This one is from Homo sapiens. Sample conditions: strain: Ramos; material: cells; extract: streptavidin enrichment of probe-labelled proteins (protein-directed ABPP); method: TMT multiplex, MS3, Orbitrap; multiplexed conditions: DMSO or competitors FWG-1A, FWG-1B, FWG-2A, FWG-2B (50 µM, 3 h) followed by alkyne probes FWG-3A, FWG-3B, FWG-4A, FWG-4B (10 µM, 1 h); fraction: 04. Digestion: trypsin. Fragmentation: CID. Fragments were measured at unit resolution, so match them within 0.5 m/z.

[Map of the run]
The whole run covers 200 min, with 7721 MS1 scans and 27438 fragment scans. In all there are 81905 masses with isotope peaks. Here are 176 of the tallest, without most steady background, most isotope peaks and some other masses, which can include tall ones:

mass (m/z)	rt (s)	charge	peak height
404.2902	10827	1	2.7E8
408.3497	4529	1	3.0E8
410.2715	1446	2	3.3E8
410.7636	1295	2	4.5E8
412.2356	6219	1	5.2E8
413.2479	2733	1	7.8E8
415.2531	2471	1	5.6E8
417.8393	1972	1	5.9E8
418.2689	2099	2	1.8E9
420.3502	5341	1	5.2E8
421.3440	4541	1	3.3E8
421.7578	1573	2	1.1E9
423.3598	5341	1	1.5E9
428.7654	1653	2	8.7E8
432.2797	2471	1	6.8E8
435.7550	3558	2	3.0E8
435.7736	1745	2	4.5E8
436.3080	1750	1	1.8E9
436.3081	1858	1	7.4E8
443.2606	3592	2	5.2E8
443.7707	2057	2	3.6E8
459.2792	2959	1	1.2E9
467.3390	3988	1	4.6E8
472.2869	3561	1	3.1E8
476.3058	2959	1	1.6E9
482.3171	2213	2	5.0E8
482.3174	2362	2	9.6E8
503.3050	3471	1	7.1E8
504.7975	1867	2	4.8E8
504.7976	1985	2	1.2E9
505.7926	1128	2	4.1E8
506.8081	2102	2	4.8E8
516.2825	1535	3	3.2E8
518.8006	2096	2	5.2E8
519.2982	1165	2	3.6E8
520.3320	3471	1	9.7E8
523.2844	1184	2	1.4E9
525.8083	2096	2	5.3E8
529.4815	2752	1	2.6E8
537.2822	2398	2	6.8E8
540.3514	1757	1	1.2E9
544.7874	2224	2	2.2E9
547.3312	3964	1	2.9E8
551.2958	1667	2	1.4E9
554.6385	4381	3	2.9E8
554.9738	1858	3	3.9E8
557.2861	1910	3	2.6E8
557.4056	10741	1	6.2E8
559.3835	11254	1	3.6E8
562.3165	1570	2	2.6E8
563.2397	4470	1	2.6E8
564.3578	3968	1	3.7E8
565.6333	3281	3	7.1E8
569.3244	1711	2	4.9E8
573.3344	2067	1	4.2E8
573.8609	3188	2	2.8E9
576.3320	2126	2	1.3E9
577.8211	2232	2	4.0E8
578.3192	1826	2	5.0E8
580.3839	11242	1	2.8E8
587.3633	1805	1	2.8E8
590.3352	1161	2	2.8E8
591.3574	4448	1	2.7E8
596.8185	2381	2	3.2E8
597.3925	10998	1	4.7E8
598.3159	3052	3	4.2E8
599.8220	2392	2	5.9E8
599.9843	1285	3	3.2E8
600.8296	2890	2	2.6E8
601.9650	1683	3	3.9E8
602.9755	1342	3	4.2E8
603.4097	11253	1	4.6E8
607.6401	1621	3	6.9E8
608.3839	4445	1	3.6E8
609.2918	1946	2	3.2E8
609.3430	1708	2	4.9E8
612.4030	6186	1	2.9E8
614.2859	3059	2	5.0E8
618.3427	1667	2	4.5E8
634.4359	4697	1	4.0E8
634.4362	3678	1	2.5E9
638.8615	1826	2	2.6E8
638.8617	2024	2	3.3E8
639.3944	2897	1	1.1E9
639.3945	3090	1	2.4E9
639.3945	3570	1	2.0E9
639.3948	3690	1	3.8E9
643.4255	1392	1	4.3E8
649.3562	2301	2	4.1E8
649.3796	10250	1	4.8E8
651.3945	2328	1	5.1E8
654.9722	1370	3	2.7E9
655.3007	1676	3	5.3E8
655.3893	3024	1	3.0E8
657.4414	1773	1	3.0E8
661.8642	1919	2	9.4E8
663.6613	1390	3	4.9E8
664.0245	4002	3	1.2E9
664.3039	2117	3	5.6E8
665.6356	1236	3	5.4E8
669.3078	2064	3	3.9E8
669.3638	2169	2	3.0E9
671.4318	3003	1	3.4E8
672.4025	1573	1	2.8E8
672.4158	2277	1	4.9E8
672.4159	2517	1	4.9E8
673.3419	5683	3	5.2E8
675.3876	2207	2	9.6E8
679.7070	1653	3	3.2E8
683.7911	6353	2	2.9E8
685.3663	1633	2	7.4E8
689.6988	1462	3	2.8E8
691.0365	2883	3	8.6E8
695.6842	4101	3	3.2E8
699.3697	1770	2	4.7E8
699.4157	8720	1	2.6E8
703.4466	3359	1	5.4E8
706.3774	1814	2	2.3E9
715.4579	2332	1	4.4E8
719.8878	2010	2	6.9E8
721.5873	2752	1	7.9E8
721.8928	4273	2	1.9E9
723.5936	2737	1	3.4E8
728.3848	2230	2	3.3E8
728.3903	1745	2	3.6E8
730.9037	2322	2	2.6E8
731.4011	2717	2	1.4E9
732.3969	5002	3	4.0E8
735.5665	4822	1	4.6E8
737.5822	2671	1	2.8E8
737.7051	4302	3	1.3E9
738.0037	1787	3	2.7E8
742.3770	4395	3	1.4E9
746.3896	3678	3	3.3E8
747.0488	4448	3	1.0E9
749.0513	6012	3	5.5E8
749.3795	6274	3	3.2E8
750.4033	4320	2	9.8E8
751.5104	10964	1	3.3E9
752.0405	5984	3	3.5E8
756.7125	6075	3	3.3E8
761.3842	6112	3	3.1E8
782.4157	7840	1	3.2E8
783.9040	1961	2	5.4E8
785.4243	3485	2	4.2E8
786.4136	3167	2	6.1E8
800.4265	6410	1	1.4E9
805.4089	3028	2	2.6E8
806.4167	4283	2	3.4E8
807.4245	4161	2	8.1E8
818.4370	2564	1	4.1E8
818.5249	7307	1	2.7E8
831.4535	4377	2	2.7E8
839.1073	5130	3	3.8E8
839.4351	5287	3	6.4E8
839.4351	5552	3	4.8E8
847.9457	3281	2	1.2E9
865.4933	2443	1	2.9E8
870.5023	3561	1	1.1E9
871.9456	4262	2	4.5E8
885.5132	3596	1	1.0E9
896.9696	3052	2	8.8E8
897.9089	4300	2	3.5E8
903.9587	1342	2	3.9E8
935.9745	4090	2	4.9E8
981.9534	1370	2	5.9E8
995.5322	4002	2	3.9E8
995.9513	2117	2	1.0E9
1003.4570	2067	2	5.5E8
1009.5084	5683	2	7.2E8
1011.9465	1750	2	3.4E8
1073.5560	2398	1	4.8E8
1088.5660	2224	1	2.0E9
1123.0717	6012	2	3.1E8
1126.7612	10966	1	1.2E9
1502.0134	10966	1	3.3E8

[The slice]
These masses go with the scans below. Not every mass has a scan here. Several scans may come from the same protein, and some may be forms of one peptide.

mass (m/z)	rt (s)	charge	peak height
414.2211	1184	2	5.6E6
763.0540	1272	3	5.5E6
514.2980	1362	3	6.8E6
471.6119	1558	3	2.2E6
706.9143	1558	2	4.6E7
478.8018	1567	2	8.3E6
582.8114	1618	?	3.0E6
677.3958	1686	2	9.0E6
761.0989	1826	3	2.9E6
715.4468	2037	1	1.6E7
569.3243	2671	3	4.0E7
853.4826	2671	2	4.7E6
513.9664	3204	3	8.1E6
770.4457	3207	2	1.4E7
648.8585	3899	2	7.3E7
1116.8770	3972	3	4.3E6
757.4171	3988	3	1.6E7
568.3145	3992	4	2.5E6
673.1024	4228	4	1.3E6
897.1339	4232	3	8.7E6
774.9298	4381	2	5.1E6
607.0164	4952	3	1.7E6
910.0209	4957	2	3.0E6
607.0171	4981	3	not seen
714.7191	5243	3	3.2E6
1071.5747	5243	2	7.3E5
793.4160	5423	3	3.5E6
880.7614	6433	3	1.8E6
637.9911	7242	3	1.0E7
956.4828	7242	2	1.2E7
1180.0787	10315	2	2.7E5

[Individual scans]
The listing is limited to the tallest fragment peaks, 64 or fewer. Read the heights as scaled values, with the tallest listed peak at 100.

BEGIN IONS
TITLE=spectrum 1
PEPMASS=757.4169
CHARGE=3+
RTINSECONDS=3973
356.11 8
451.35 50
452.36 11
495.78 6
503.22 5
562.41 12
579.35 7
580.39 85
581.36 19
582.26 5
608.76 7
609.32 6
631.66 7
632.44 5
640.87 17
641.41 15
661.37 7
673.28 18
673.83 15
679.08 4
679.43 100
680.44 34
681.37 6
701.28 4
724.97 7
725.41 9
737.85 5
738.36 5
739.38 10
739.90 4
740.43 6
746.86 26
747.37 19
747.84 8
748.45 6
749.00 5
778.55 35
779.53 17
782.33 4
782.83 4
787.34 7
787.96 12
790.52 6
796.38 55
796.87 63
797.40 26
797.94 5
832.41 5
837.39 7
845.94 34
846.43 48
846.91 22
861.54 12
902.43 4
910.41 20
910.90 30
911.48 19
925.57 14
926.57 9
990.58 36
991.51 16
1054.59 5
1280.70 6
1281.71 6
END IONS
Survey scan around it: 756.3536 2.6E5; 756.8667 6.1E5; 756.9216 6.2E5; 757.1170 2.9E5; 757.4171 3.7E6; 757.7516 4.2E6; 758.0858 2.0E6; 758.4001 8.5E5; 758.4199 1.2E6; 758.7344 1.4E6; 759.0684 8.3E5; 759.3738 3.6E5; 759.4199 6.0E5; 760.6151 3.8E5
Call: K(tmtpro)VEEAEPEEFVVEK(tmtpro) (high); or (tmtpro)-KVEEAEPEEFVVEK(tmtpro) (very low)
Localization is not certain.
Source protein: Chromobox protein homolog 3 (CBX3, Q13185)
Fragment annotation (best match): 679.43: y3; 580.39: y2; 796.87: b11(2+); 451.35: y1; 846.43: b12(2+); 990.58: b6; 778.55: y4; 680.44: y3 iso1; 746.86: b10(2+); 910.41: b13(2+) or y13-H2O(2+); 581.36: y2 iso1; 673.28: b9(2+); 779.53: y4 iso1; 640.87: y8(2+); 991.51: b6 iso1; 925.57: y5; 562.41: y2-H2O; 861.54: b5; 452.36: y1 iso1; 926.57: y5 iso1; 608.76: b8(2+); 790.52: b4; 1280.70: y8; 495.78: b6(2+); 1281.71: y8 iso1; 737.85: b10-H2O(2+); 1054.59: y6

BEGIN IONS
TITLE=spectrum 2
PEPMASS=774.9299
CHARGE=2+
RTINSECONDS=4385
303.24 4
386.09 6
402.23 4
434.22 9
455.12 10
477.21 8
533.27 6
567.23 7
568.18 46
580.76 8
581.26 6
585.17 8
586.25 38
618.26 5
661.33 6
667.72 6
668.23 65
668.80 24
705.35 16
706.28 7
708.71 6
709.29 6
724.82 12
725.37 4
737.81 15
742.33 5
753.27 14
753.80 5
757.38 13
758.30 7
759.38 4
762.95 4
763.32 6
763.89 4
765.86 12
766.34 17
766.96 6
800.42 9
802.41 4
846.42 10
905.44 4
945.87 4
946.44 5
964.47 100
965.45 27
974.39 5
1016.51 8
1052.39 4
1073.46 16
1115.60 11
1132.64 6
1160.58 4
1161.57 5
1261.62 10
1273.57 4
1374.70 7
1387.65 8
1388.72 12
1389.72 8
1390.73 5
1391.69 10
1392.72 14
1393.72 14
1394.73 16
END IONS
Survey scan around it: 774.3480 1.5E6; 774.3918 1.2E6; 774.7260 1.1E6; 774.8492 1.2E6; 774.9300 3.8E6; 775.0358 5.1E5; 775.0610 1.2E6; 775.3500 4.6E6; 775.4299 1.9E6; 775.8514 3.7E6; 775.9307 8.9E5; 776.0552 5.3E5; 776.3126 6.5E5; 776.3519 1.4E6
Call: (tmtpro)-EVQQTLEELR (high)
Source protein: S1 RNA-binding domain-containing protein 1 (SRBD1, Q8N5C6)
Fragment annotation: 765.86: p-H2O(2+); 1115.60: y9; 1261.62: b8; 434.22: b1; 1016.51: y8; 1374.70: b9; 1132.64: b7; 533.27: b2; 661.33: b3; 742.33: y6-H2O

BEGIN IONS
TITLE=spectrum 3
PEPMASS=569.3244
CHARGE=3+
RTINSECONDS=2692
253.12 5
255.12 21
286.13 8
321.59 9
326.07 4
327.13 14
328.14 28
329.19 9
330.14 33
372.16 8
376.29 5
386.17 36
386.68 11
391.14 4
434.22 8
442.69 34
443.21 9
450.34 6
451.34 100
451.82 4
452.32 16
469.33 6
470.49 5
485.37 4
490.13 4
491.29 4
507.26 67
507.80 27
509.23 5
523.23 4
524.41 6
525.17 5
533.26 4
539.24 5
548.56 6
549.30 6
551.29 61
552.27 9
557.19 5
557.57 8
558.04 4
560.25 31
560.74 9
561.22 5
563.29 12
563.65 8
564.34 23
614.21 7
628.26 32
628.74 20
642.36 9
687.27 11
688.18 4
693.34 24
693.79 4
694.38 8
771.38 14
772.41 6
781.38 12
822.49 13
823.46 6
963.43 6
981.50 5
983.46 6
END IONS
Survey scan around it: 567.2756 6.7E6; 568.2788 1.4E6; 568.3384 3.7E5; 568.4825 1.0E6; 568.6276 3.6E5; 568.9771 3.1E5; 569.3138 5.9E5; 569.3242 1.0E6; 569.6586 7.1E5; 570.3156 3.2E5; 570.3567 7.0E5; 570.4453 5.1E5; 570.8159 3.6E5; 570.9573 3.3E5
Call: (tmtpro)-EHAELEELK(tmtpro) (very high)
Source protein: Inositol 1,4,5-triphosphate receptor associated 2 (IRAG2, Q12912)
Fragment annotation: 451.34: y1; 507.26: b6(2+); 386.17: b4(2+); 442.69: b5(2+); 628.26: b8(2+); 693.34: y3; 564.34: y2; 771.38: b4; 822.49: y4; 642.36: b3; 321.59: b3(2+); 286.13: b2(2+); 434.22: b1; 823.46: y4 iso1; 772.41: b4 iso1

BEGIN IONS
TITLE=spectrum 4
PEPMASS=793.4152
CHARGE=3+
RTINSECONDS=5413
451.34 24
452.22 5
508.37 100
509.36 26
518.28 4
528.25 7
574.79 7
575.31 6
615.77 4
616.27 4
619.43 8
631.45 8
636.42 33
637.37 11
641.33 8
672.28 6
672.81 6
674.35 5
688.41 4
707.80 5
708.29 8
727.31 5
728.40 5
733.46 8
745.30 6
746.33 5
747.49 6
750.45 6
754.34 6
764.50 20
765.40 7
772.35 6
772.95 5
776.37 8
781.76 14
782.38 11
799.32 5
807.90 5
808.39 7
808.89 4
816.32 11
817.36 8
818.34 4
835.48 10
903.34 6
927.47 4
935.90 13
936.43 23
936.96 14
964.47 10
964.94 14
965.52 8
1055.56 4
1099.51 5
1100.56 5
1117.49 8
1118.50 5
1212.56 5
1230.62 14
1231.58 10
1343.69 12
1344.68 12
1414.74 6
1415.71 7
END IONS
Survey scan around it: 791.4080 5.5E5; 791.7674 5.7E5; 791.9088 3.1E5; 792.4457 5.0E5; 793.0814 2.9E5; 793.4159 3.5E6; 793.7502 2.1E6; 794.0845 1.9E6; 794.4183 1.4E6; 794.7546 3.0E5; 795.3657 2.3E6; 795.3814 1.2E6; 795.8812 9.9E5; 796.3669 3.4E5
Call: EGTQEEAASTLLLAEAQQGK(tmtpro) (very high)
Source protein: GH3 domain-containing protein (GHDC, Q8N2G8)
Fragment annotation: 508.37: y2; 636.42: y3; 509.36: y2 iso1; 451.34: y1; 936.43: b18(2+); 764.50: y4; 781.76: y12(2+); 1230.62: b12; 964.94: b19(2+); 1344.68: b13 iso1; 1343.69: b13; 816.32: b8; 637.37: y3 iso1; 835.48: y5; 1231.58: b12 iso1; 631.45: y9(2+); 619.43: y3-NH3; 1117.49: b11; 528.25: b5-NH3; 765.40: y4 iso1; 745.30: b7; 747.49: y4-NH3; 772.35: b15(2+); 1414.74: b14; 903.34: b9; 1099.51: b11-H2O; 727.31: b7-H2O; 807.90: b16(2+); 1118.50: b11 iso1; 674.35: b6; 452.22: y1 iso1; 1212.56: b12-H2O; 518.28: y7(2+); 615.77: b12(2+)

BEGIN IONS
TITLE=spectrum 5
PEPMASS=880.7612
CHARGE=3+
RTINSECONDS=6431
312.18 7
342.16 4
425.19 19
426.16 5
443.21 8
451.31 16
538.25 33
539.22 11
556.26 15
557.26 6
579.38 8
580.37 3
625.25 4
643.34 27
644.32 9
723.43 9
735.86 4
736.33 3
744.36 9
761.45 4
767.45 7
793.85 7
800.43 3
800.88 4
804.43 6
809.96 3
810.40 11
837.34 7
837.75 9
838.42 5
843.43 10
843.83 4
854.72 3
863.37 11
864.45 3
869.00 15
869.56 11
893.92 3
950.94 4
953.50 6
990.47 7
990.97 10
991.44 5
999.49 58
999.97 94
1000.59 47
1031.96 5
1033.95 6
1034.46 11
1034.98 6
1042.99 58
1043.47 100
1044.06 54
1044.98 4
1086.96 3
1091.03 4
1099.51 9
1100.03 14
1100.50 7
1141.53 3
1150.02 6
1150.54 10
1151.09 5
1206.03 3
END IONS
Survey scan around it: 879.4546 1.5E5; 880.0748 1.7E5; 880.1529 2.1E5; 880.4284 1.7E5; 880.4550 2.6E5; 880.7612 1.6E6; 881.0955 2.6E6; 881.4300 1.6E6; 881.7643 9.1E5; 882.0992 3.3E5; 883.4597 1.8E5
Call: (ac)-AVETLSPDWEFDRVDDGSQK(tmtpro) (very high)
Source protein: WASH complex subunit 4 (WASHC4, Q2M389)
Fragment annotation: 1043.47: y15(2+); 999.97: y14(2+); 538.25: b5-H2O; 643.34: b6; 425.19: b4-H2O; 451.31: y1; 556.26: b5; 1100.03: y16(2+); 539.22: b5-H2O iso1; 810.40: y18(3+); 990.97: y14-NH3(2+) or y14-H2O(2+); 1150.54: y17(2+); 843.43: y19(3+); 644.32: b6 iso1; 723.43: y4; 579.38: y2; 443.21: b4; 557.26: b5 iso1; 953.50: y6; 426.16: b4-H2O iso1; 735.86: y10(2+); 342.16: b3; 625.25: b6-H2O; 800.43: y11(2+); 580.37: y2 iso1

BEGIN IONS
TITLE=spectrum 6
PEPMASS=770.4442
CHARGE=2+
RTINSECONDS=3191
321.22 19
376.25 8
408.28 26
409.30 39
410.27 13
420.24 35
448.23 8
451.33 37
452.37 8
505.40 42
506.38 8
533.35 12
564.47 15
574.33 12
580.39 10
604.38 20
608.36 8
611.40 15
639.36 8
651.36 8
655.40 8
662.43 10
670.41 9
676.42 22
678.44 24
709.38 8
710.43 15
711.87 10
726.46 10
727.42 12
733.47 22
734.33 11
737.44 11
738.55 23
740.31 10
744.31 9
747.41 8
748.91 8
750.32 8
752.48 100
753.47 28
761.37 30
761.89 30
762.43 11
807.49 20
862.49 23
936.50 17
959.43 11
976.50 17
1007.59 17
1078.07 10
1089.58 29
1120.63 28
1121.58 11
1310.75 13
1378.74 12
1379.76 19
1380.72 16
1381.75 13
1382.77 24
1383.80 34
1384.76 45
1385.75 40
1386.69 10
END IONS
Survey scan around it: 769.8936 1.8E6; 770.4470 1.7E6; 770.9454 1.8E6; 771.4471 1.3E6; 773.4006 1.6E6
Call: (tmtpro)-DLAEENLK(tmtpro) (very high)
Source protein: Inositol 1,4,5-triphosphate receptor associated 2 (IRAG2, Q12912)
Fragment annotation: 505.40: a2; 451.33: y1; 420.24: b1; 761.37: p-H2O(2+); 1089.58: b7; 1120.63: y7; 678.44: y3; 862.49: b5; 733.47: b4; 807.49: y4; 604.38: b3; 976.50: b6; 1007.59: y6; 936.50: y5; 564.47: y2; 533.35: b2; 959.43: b6-NH3; 1121.58: y7 iso1; 734.33: b4 iso1; 452.37: y1 iso1

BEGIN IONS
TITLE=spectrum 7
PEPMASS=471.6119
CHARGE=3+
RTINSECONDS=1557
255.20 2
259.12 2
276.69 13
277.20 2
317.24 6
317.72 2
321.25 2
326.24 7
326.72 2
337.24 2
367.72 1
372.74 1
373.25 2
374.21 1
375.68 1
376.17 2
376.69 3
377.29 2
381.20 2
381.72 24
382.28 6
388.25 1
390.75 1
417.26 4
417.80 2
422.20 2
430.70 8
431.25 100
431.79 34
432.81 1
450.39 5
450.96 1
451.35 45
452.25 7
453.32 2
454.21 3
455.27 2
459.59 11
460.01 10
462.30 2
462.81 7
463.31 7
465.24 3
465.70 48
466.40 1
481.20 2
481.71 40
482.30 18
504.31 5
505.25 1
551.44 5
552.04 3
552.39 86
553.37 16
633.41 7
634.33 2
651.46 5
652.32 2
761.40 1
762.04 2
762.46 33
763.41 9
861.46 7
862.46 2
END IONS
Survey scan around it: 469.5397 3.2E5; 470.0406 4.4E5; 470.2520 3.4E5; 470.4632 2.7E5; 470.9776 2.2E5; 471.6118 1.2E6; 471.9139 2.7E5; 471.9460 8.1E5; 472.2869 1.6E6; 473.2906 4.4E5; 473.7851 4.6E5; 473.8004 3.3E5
Call: (tmtpro)-AQEEVTK(tmtpro) (very high)
Source protein: Structural maintenance of chromosomes protein 2 (SMC2, O95347)
Fragment annotation: 431.25: b5(2+); 552.39: y2; 465.70: p-H2O(3+); 451.35: y1; 481.71: b6(2+); 762.46: b4; 381.72: b4(2+) or y4-H2O(2+); 553.37: y2 iso1; 276.69: y2(2+); 763.41: b4 iso1; 452.25: y1 iso1; 861.46: b5; 326.24: y3(2+); 504.31: b2; 651.46: y3; 862.46: b5 iso1; 376.17: b1; 422.20: b5-H2O(2+); 652.32: y3 iso1; 505.25: b2 iso1

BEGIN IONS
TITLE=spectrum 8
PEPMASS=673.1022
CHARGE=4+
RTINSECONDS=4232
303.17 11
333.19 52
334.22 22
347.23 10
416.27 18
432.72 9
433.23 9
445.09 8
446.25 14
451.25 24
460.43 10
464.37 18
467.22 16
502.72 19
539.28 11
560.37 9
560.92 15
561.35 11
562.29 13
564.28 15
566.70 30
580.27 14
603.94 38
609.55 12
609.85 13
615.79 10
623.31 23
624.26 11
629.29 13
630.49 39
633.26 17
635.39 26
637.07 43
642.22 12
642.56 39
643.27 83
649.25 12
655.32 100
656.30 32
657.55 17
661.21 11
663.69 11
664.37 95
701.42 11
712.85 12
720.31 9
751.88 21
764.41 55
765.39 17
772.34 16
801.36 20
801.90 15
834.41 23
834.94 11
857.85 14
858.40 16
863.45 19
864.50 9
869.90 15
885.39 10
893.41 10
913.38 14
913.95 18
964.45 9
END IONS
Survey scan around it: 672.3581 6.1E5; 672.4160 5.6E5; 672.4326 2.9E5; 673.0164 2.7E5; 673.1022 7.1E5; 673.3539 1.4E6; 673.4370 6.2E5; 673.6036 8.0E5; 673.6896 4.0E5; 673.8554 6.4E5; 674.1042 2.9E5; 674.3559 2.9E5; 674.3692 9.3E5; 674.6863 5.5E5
Call: (tmtpro)-QSENTSANEK(tmtpro)EVEAEFLR (very high)
Source protein: Inositol 1,4,5-triphosphate receptor associated 2 (IRAG2, Q12912)
Fragment annotation: 643.27: y14(3+); 764.41: y6; 635.39: y5; 834.41: y11(2+); 863.45: y7; 913.95: b11(2+) or y13(2+); 765.39: y6 iso1; 633.26: b9(2+); 869.90: y12(2+); 564.28: y4; 649.25: b3; 712.85: y9(2+); 433.23: b1

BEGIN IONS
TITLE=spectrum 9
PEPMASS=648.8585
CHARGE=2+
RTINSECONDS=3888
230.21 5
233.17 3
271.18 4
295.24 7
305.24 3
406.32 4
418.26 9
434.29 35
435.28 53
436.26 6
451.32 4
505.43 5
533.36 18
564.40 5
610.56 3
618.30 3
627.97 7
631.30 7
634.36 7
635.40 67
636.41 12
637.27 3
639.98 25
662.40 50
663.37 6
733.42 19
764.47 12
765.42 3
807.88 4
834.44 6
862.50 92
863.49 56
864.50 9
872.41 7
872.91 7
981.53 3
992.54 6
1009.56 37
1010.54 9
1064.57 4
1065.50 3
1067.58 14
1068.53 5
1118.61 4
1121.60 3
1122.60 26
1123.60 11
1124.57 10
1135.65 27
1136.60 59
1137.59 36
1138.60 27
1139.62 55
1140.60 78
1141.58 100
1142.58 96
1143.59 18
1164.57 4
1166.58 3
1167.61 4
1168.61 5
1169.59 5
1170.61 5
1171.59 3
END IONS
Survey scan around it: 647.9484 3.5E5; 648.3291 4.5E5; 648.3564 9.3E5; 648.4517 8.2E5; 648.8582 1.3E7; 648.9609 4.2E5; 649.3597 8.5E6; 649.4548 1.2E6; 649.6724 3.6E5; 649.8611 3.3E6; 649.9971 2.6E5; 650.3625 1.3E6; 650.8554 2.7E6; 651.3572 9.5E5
Compared with scan 8, the neutral mass is about 1392.68 Da lighter. Recurring here: that scan's y4, y5, y6 and y7.
Call: (tmtpro)-EVEAEFLR (very high)
Source protein: Inositol 1,4,5-triphosphate receptor associated 2 (IRAG2, Q12912)
Fragment annotation: 862.50: b5; 635.40: y5; 863.49: y7; 435.28: y3; 662.40: b3; 1009.56: b6; 434.29: b1; 1122.60: b7; 639.98: p-H2O(2+); 733.42: b4; 533.36: b2; 636.41: y5 iso1; 764.47: y6; 1123.60: b7 iso1; 864.50: y7 iso1; 1010.54: b6 iso1; 418.26: y3-NH3; 634.36: a3; 436.26: y3 iso1; 834.44: a5; 663.37: b3 iso1; 505.43: a2; 564.40: y4; 406.32: a1; 271.18: y2-NH3; 765.42: y6 iso1; 981.53: a6; 618.30: y5-NH3

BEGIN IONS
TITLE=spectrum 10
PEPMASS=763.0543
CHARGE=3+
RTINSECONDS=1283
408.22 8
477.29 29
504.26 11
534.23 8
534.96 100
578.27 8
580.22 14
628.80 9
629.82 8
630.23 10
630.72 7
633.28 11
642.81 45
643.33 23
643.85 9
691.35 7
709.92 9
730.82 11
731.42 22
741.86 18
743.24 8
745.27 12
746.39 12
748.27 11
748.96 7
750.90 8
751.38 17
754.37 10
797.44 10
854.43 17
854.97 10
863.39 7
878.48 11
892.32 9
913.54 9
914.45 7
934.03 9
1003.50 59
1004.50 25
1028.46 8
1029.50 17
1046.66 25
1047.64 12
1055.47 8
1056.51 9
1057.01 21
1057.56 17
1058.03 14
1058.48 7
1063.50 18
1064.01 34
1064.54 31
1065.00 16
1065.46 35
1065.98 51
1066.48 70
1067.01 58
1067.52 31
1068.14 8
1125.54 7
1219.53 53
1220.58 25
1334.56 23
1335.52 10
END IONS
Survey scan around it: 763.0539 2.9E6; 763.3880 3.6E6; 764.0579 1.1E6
Call: (tmtpro)-TK(tmtpro)DDSEPSGEETVER (very high)
Source protein: Inositol 1,4,5-triphosphate receptor associated 2 (IRAG2, Q12912)
Fragment annotation: 534.96: b4(2+); 1003.50: y9; 1219.53: y11; 642.81: b6(2+); 477.29: b3(2+); 1220.58: y11 iso1; 1004.50: y9 iso1; 1334.56: y12; 1057.01: b14(2+); 745.27: y6-NH3; 504.26: y4; 633.28: y5; 1335.52: y12 iso1; 754.37: b9-H2O(2+); 892.32: b11(2+); 934.03: b12-H2O(2+); 578.27: b5(2+); 691.35: b7(2+)

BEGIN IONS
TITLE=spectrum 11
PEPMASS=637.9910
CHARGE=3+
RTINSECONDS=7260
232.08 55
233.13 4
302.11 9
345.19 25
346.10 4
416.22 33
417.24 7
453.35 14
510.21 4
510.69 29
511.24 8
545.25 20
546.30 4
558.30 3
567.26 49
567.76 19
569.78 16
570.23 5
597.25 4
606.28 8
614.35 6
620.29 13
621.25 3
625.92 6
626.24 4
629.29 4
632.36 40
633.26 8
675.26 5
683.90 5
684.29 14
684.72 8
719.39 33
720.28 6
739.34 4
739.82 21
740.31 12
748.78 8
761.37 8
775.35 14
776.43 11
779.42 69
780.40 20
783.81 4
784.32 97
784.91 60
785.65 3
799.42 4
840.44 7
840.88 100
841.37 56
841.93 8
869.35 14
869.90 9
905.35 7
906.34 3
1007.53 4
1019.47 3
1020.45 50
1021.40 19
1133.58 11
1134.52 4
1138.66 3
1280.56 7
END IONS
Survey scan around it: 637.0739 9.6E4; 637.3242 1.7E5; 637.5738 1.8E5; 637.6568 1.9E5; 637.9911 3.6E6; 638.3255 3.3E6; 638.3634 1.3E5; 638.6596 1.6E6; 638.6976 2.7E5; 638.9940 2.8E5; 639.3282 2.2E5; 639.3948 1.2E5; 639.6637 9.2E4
Call: (tmtpro)-GEDIGEDLFSEALGR (very high)
Source protein: GH3 domain-containing protein (GHDC, Q8N2G8)
Fragment annotation: 840.88: b13(2+); 784.32: b12(2+); 779.42: y7; 232.08: y2; 1020.45: b7; 567.26: b8(2+); 632.36: y6; 416.22: y4; 719.39: b4; 510.69: b7(2+); 345.19: y3; 739.82: b11-H2O(2+); 780.40: y7 iso1; 545.25: y5; 1021.40: b7 iso1; 684.29: b10(2+); 869.35: b14(2+); 453.35: b6(2+); 775.35: b12-H2O(2+); 1133.58: b8; 761.37: y7-H2O; 633.26: y6 iso1; 748.78: b11(2+); 606.28: b3; 905.35: b6; 1280.56: b9; 417.24: y4 iso1; 720.28: b4 iso1; 614.35: y6-H2O; 675.26: b10-H2O(2+); 546.30: y5 iso1; 1134.52: b8 iso1; 597.25: y11(2+); 1007.53: y9; 906.34: b6 iso1; 558.30: b8-H2O(2+)

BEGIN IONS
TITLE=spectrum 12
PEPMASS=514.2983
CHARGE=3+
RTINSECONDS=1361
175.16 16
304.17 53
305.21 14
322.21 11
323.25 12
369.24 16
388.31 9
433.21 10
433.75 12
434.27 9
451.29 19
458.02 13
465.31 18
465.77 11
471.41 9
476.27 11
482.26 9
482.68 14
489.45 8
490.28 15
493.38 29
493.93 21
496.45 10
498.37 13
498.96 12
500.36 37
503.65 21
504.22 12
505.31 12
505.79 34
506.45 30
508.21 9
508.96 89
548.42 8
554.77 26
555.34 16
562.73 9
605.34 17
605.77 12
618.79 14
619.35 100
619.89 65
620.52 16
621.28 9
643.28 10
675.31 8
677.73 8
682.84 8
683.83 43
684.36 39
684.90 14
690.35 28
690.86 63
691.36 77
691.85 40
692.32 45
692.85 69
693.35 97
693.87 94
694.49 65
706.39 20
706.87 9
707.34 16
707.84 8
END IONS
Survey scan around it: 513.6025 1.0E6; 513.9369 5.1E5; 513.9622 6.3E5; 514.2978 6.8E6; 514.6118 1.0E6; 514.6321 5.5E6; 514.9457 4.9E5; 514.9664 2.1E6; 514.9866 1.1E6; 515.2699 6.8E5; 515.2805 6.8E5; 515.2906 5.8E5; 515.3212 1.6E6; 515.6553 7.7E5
Call: (tmtpro)-K(tmtpro)ELEEER (very high)
Source protein: Nuclear mitotic apparatus protein 1 (NUMA1, Q14980) (or a close relative)
Fragment annotation: 619.35: b5(2+); 304.17: y2; 683.83: b6(2+); 554.77: b4(2+); 369.24: b1(2+); 175.16: y1; 433.75: b2(2+); 433.21: y3; 675.31: y5

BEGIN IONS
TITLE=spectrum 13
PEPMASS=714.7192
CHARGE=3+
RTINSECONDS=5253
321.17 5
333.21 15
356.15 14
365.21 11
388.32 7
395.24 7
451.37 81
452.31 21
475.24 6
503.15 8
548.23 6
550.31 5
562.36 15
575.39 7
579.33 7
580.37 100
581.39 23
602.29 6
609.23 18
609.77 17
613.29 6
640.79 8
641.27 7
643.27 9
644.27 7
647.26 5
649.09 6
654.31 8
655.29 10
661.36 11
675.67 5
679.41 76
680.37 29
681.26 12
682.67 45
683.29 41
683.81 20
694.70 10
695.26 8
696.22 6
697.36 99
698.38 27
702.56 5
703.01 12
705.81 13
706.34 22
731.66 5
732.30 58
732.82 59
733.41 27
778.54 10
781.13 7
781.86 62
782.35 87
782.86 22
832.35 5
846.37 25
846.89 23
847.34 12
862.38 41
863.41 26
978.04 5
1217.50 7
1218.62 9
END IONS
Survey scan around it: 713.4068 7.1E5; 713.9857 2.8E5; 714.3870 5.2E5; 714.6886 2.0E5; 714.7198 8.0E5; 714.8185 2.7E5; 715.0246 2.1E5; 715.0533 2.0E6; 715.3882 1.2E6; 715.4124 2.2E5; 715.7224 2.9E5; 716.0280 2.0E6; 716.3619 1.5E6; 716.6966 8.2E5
Compared with scan 1, the neutral mass is about 128.09 Da lighter. The peaks in common include scan 1's y1, y2, y3, y4 and y8(2+). Shifted by that mass, divided by the ion's charge: scan 1's b6 to 862.38 (b5 here), b9(2+) to 609.23 (b8(2+) here), b10(2+) to 682.67 (b9(2+) here), b11(2+) to 732.82 (b10(2+) here), b12(2+) to 782.35 (b11(2+) here).
Call: (tmtpro)-VEEAEPEEFVVEK(tmtpro) (very high)
Source protein: Chromobox protein homolog 3 (CBX3, Q13185)
Fragment annotation: 580.37: y2; 782.35: b11(2+); 451.37: y1; 679.41: y3; 732.82: b10(2+); 682.67: b9(2+); 862.38: b5; 680.37: y3 iso1; 863.41: b5 iso1; 846.37: b12(2+); 581.39: y2 iso1; 452.31: y1 iso1; 609.23: b8(2+); 562.36: y2-H2O; 705.81: y9(2+); 661.36: y3-H2O; 778.54: y4; 640.79: y8(2+); 1217.50: b8

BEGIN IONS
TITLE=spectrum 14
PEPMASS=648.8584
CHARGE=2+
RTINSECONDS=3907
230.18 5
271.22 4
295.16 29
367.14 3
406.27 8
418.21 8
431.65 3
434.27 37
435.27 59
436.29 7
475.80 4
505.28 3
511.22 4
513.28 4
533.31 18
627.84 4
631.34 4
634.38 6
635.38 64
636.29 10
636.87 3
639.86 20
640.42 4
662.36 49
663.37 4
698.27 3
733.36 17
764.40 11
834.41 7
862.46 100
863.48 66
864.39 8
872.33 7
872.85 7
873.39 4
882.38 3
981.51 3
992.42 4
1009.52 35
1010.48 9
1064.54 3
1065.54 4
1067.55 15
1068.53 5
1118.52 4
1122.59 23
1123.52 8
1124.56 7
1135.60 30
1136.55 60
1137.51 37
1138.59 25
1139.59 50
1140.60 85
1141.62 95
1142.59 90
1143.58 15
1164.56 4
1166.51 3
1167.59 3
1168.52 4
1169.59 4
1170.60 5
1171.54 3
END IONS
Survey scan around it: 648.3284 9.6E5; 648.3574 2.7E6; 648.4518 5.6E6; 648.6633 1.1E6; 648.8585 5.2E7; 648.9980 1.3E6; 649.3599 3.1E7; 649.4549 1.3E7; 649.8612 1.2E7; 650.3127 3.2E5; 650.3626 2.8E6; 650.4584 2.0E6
The same precursor as scan 9 and at about the same time. Recurring here: scan 9's b4, b5, b6, b7, y3, y5, y6 and y7.
Call: (tmtpro)-EVEAEFLR (very high)
Source protein: Inositol 1,4,5-triphosphate receptor associated 2 (IRAG2, Q12912)
Fragment annotation: 862.46: b5; 863.48: y7; 635.38: y5; 435.27: y3; 662.36: b3; 434.27: b1; 1009.52: b6; 1122.59: b7; 639.86: p-H2O(2+); 533.31: b2; 733.36: b4; 764.40: y6; 636.29: y5 iso1; 1010.48: b6 iso1; 1123.52: b7 iso1; 864.39: y7 iso1; 406.27: a1; 418.21: y3-NH3; 834.41: a5; 436.29: y3 iso1; 634.38: a3; 663.37: b3 iso1; 271.22: y2-NH3; 981.51: a6; 505.28: a2

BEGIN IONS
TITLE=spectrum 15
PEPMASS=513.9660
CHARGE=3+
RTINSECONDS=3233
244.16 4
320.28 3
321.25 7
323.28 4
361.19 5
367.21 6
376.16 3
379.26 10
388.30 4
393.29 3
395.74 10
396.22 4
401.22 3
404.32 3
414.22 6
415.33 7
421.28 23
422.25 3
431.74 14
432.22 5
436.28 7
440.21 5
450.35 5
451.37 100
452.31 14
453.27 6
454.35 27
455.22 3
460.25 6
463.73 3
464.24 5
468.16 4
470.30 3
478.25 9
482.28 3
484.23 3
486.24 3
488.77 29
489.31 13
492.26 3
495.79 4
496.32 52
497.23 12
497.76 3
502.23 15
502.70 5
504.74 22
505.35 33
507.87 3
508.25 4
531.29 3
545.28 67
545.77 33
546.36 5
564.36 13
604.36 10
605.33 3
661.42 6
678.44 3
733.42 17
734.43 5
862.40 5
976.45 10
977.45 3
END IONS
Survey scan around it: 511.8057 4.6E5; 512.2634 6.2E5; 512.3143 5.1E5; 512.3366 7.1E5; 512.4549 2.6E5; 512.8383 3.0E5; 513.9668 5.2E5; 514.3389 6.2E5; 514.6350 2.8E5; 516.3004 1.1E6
The same neutral mass as scan 6, at another charge. Recurring here: that scan's b3, b4, b5, b6, y1, y2 and y3.
Call: (tmtpro)-DLAEENLK(tmtpro) (very high)
Source protein: Inositol 1,4,5-triphosphate receptor associated 2 (IRAG2, Q12912)
Fragment annotation: 451.37: y1; 545.28: b7(2+); 505.35: a2; 488.77: b6(2+); 504.74: y6(2+); 733.42: b4; 431.74: b5(2+); 452.31: y1 iso1; 564.36: y2; 395.74: y4-NH3(2+) or y4-H2O(2+); 604.36: b3; 976.45: b6; 661.42: y3-NH3; 367.21: b4(2+); 734.43: b4 iso1; 862.40: b5; 404.32: y4(2+); 605.33: b3 iso1; 678.44: y3; 977.45: b6 iso1

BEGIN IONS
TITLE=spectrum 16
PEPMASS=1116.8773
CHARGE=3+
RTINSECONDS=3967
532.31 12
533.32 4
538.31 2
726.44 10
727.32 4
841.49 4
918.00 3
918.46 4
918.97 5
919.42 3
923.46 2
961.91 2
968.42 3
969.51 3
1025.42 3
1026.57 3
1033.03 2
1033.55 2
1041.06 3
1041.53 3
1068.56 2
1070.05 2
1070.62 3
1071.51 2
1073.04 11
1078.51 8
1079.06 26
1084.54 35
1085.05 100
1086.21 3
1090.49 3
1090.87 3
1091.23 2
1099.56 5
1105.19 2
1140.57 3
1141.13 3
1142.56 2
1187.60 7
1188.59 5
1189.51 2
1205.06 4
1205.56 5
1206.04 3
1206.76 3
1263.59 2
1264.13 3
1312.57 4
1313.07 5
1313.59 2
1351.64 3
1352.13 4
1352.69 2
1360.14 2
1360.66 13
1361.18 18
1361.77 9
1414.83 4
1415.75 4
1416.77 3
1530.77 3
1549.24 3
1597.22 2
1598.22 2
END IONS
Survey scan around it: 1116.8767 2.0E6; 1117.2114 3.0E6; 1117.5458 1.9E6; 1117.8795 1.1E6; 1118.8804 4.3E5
Call: (tmtpro)-SAS(ph)PTIEAQGTSPAHDNIAFQDSTSK(tmtpro) (moderate); or (tmtpro)-S(ph)ASPTIEAQGTSPAHDNIAFQDSTSK(tmtpro) (very low)
Localization is not certain.
Source protein: Inositol 1,4,5-triphosphate receptor associated 2 (IRAG2, Q12912)
Fragment annotation (best match): 1084.54: p-H3PO4(3+); 1360.66: y23(2+); 532.31: b3-H3PO4; 726.44: y4; 1187.60: y8; 1188.59: y8 iso1; 1099.56: y7-NH3; 918.97: b16-H3PO4(2+); 1205.56: b21-H3PO4(2+); 533.32: b3-H3PO4 iso1; 1414.83: y10; 841.49: y5; 1415.75: y10 iso1; 1070.62: b7; 918.00: y14(2+); 923.46: b6-H2O; 538.31: y2; 1263.59: b22-H3PO4(2+); 1071.51: b7 iso1

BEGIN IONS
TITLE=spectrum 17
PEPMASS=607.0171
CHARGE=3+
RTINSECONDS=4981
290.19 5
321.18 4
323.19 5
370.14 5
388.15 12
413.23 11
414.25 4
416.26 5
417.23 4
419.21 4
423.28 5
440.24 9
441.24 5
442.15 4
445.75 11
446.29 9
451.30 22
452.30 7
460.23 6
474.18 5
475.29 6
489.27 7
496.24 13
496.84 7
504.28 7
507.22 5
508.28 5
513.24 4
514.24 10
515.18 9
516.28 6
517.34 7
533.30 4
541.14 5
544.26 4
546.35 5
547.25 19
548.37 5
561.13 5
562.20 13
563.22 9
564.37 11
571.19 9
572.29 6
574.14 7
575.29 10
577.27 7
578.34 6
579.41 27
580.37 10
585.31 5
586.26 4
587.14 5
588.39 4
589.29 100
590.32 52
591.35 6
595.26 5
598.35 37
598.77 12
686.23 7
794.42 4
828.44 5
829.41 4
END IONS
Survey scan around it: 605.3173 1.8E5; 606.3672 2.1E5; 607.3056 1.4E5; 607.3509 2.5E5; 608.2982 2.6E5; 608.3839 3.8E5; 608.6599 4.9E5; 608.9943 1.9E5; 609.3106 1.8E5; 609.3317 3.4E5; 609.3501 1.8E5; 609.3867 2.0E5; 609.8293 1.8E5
Call: TILEEEITPTIQK(tmtpro) (low)
Source protein: Structural maintenance of chromosomes protein 2 (SMC2, O95347), if the peptide is right
Fragment annotation: 579.41: y2; 451.30: y1; 496.24: y6(2+); 445.75: y5(2+); 564.37: b10(2+); 580.37: y2 iso1; 514.24: b9(2+); 452.30: y1 iso1; 828.44: b7

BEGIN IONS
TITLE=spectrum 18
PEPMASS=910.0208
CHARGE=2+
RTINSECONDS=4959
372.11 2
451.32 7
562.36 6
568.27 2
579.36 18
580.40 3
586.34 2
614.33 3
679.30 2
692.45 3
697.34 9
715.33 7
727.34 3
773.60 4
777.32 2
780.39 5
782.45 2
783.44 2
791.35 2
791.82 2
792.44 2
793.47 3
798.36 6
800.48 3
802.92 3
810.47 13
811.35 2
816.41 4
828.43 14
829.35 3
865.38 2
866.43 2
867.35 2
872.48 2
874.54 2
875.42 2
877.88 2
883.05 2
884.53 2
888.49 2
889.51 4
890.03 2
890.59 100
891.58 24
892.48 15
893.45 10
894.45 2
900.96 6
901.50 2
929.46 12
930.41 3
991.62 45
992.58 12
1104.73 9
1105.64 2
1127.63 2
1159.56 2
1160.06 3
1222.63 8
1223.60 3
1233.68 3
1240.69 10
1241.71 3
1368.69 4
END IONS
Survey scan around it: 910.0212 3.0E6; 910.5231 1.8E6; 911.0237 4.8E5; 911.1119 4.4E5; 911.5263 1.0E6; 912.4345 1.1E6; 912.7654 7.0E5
Call: TILEEEITPTIQK(tmtpro) (very high)
Source protein: Structural maintenance of chromosomes protein 2 (SMC2, O95347)
Fragment annotation: 890.59: y5; 991.62: y6; 891.58: y5 iso1; 579.36: y2; 828.43: b7; 810.47: b7-H2O; 929.46: b8; 992.58: y6 iso1; 1240.69: b11; 697.34: b6-H2O; 1104.73: y7; 1222.63: b11-H2O; 715.33: b6; 451.32: y1; 562.36: y2-NH3; 1368.69: b12; 1233.68: y8; 800.48: a7; 829.35: b7 iso1; 580.40: y2 iso1; 930.41: b8 iso1; 793.47: y4; 1241.71: b11 iso1; 802.92: y11(2+); 692.45: y3; 1223.60: b11-H2O iso1; 1105.64: y7 iso1; 586.34: b5; 872.48: y5-H2O; 568.27: b5-H2O; 811.35: b7-H2O iso1

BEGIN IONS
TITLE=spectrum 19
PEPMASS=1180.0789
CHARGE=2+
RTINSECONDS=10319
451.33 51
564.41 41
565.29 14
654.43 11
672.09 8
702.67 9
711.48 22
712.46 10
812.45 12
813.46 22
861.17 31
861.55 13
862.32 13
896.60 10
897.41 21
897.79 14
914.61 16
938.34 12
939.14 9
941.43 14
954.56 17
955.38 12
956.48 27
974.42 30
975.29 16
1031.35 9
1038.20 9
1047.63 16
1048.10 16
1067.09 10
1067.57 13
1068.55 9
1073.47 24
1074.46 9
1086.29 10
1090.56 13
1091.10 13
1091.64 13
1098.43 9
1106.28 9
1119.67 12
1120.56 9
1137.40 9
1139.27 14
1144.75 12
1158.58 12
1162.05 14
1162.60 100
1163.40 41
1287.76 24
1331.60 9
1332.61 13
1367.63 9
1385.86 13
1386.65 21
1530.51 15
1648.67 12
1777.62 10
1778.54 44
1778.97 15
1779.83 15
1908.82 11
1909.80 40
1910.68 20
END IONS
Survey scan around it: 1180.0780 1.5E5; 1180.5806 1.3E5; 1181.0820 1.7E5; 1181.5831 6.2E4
Call: (ac)-M(ox)EGDAVEAIVEESETFIK(tmtpro) (very high)
Source protein: Transcriptional repressor CTCF (CTCF, P49711)
Fragment annotation: 451.33: y1; 564.41: y2; 861.17: b8; 974.42: b9; 956.48: b9-H2O; 1073.47: b10; 711.48: y3; 975.29: b9 iso1; 941.43: y5; 565.29: y2 iso1; 1385.86: y9; 1648.67: b15; 812.45: y4; 1908.82: b17; 712.46: y3 iso1; 1074.46: b10 iso1; 1331.60: b12

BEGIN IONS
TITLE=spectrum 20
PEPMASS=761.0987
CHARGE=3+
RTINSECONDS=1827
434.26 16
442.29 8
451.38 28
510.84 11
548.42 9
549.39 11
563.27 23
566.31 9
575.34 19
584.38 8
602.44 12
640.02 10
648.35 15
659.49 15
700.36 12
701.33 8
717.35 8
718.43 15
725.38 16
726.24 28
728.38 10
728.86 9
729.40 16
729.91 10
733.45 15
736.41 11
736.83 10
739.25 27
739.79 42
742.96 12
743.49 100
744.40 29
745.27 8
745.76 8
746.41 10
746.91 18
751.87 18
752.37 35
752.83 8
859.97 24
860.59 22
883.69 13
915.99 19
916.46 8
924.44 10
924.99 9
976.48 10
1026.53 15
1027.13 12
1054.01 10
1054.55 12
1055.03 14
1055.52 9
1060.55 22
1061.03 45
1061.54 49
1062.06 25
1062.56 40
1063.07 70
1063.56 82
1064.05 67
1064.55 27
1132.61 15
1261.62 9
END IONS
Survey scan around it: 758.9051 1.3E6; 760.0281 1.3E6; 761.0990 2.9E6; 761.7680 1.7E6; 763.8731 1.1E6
Call: (tmtpro)-EEPETIEEHK(tmtpro)K(tmtpro) (high)
Source protein: Inositol 1,4,5-triphosphate receptor associated 2 (IRAG2, Q12912)
Fragment annotation: 451.38: y1; 859.97: y9(2+); 563.27: b2; 746.91: y7(2+); 434.26: b1; 1132.61: b7; 883.69: y2; 924.44: y10(2+); 640.02: y5(2+); 1261.62: b8; 442.29: y2(2+)

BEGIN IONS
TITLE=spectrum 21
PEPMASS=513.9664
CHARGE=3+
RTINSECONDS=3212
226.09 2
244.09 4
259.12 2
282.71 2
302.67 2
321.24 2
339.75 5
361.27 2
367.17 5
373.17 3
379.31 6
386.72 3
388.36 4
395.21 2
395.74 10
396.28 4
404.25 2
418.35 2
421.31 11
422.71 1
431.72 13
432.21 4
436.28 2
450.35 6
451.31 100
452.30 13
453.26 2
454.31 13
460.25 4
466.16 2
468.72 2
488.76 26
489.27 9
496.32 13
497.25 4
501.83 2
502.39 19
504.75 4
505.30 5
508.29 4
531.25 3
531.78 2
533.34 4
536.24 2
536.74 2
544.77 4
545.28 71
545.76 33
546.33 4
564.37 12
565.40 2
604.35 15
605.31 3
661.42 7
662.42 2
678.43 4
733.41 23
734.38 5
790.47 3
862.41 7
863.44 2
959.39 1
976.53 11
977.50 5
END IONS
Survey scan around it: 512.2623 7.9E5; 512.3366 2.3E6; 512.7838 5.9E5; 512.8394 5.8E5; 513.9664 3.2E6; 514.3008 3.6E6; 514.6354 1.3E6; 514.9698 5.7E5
The same precursor as scan 15 and at about the same time. The peaks in common include that scan's b5(2+), b6, b6(2+), b7(2+), y1, y2, y3 and y4(2+).
Call: (tmtpro)-DLAEENLK(tmtpro) (very high)
Source protein: Inositol 1,4,5-triphosphate receptor associated 2 (IRAG2, Q12912)
Fragment annotation: 451.31: y1; 545.28: b7(2+); 488.76: b6(2+); 733.41: b4; 604.35: b3; 431.72: b5(2+); 452.30: y1 iso1; 564.37: y2; 976.53: b6; 395.74: y4-NH3(2+) or y4-H2O(2+); 661.42: y3-NH3; 862.41: b5; 367.17: b4(2+); 734.38: b4 iso1; 505.30: a2; 339.75: y3(2+); 977.50: b6 iso1; 533.34: b2; 678.43: y3; 790.47: y4-NH3; 605.31: b3 iso1; 404.25: y4(2+); 565.40: y2 iso1; 863.44: b5 iso1; 662.42: y3-NH3 iso1

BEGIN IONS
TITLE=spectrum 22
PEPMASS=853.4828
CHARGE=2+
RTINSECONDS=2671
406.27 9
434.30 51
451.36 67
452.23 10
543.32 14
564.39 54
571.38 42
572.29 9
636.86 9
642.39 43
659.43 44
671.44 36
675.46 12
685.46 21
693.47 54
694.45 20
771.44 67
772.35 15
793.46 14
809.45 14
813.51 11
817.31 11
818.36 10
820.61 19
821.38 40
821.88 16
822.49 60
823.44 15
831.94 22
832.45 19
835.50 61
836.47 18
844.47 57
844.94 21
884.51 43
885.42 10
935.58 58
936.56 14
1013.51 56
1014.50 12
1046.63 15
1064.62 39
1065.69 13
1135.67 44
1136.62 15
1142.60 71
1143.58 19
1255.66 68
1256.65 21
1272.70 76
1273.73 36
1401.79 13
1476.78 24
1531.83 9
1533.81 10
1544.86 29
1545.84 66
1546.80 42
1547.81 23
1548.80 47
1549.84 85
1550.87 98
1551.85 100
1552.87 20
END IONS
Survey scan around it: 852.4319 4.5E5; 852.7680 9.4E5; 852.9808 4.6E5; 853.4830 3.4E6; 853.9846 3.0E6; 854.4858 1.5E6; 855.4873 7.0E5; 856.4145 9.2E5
Same neutral mass as scan 3, in a different charge state and at about the same time. Recurring here: that scan's b1, b3, b4, y1, y2, y3 and y4.
Call: (tmtpro)-EHAELEELK(tmtpro) (very high)
Source protein: Inositol 1,4,5-triphosphate receptor associated 2 (IRAG2, Q12912)
Fragment annotation: 1272.70: y8; 1142.60: b7; 1255.66: b8; 451.36: y1; 771.44: b4; 822.49: y4; 935.58: y5; 844.47: p-H2O(2+); 1013.51: b6; 693.47: y3; 564.39: y2; 434.30: b1; 1135.67: y7; 642.39: b3; 884.51: b5; 571.38: b2; 1064.62: y6; 1273.73: y8 iso1; 1256.65: b8 iso1; 694.45: y3 iso1; 1143.58: b7 iso1; 1136.62: y7 iso1; 772.35: b4 iso1; 823.44: y4 iso1; 1046.63: y6-H2O; 936.56: y5 iso1; 543.32: a2; 1065.69: y6 iso1; 1014.50: b6 iso1; 675.46: y3-H2O; 885.42: b5 iso1; 452.23: y1 iso1; 406.27: a1; 636.86: y8(2+); 572.29: b2 iso1

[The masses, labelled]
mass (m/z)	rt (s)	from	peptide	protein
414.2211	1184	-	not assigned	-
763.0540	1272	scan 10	(tmtpro)-TK(tmtpro)DDSEPSGEETVER	IRAG2
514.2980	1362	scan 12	(tmtpro)-K(tmtpro)ELEEER	NUMA1 (or a close relative)
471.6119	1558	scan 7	(tmtpro)-AQEEVTK(tmtpro)	SMC2
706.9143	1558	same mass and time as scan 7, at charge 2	(tmtpro)-AQEEVTK(tmtpro)	SMC2
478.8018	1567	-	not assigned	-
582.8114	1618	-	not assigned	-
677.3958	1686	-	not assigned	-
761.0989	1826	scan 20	(tmtpro)-EEPETIEEHK(tmtpro)K(tmtpro)	IRAG2
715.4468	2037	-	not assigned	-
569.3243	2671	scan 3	(tmtpro)-EHAELEELK(tmtpro)	IRAG2
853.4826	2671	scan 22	(tmtpro)-EHAELEELK(tmtpro)	IRAG2
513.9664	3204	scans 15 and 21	(tmtpro)-DLAEENLK(tmtpro)	IRAG2
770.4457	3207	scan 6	(tmtpro)-DLAEENLK(tmtpro)	IRAG2
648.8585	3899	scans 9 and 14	(tmtpro)-EVEAEFLR	IRAG2
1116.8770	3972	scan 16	(tmtpro)-SAS(ph)PTIEAQGTSPAHDNIAFQDSTSK(tmtpro) (site uncertain)	IRAG2
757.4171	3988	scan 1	K(tmtpro)VEEAEPEEFVVEK(tmtpro) (site uncertain)	CBX3
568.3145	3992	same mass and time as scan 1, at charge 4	K(tmtpro)VEEAEPEEFVVEK(tmtpro) (site uncertain)	CBX3
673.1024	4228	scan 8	(tmtpro)-QSENTSANEK(tmtpro)EVEAEFLR	IRAG2
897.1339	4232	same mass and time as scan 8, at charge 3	(tmtpro)-QSENTSANEK(tmtpro)EVEAEFLR	IRAG2
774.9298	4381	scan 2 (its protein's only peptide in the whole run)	(tmtpro)-EVQQTLEELR	SRBD1 (rests on one peptide)
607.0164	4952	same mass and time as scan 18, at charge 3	TILEEEITPTIQK(tmtpro)	SMC2
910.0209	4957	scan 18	TILEEEITPTIQK(tmtpro)	SMC2
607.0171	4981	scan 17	TILEEEITPTIQK(tmtpro) (uncertain)	SMC2, if the peptide is right
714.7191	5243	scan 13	(tmtpro)-VEEAEPEEFVVEK(tmtpro)	CBX3
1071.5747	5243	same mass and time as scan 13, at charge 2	(tmtpro)-VEEAEPEEFVVEK(tmtpro)	CBX3
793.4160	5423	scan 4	EGTQEEAASTLLLAEAQQGK(tmtpro)	GHDC
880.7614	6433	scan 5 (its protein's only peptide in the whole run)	(ac)-AVETLSPDWEFDRVDDGSQK(tmtpro)	WASHC4 (rests on one peptide)
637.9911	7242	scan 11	(tmtpro)-GEDIGEDLFSEALGR	GHDC
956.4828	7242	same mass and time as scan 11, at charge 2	(tmtpro)-GEDIGEDLFSEALGR	GHDC
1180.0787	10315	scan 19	(ac)-M(ox)EGDAVEAIVEESETFIK(tmtpro)	CTCF

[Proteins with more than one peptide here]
- Scans 1 and 13: 2 peptides of Chromobox protein homolog 3 (CBX3, Q13185). These scans cover residues 21-34 of its 183 residues.
- Scans 3, 6, 8, 9, 10, 14, 15, 16, 20, 21 and 22: 7 peptides of Inositol 1,4,5-triphosphate receptor associated 2 (IRAG2, Q12912). These scans cover residues 129-154, 165-175, 199-216, 240-247, 328-336 and 440-454 of its 555 residues.
- Scans 4 and 11: 2 peptides of GH3 domain-containing protein (GHDC, Q8N2G8). These scans cover residues 328-347 and 394-408 of its 530 residues.
- Scans 7 and 18: 2 peptides of Structural maintenance of chromosomes protein 2 (SMC2, O95347). These scans cover residues 197-209 and 871-877 of its 1197 residues. Scan 17 may belong here too.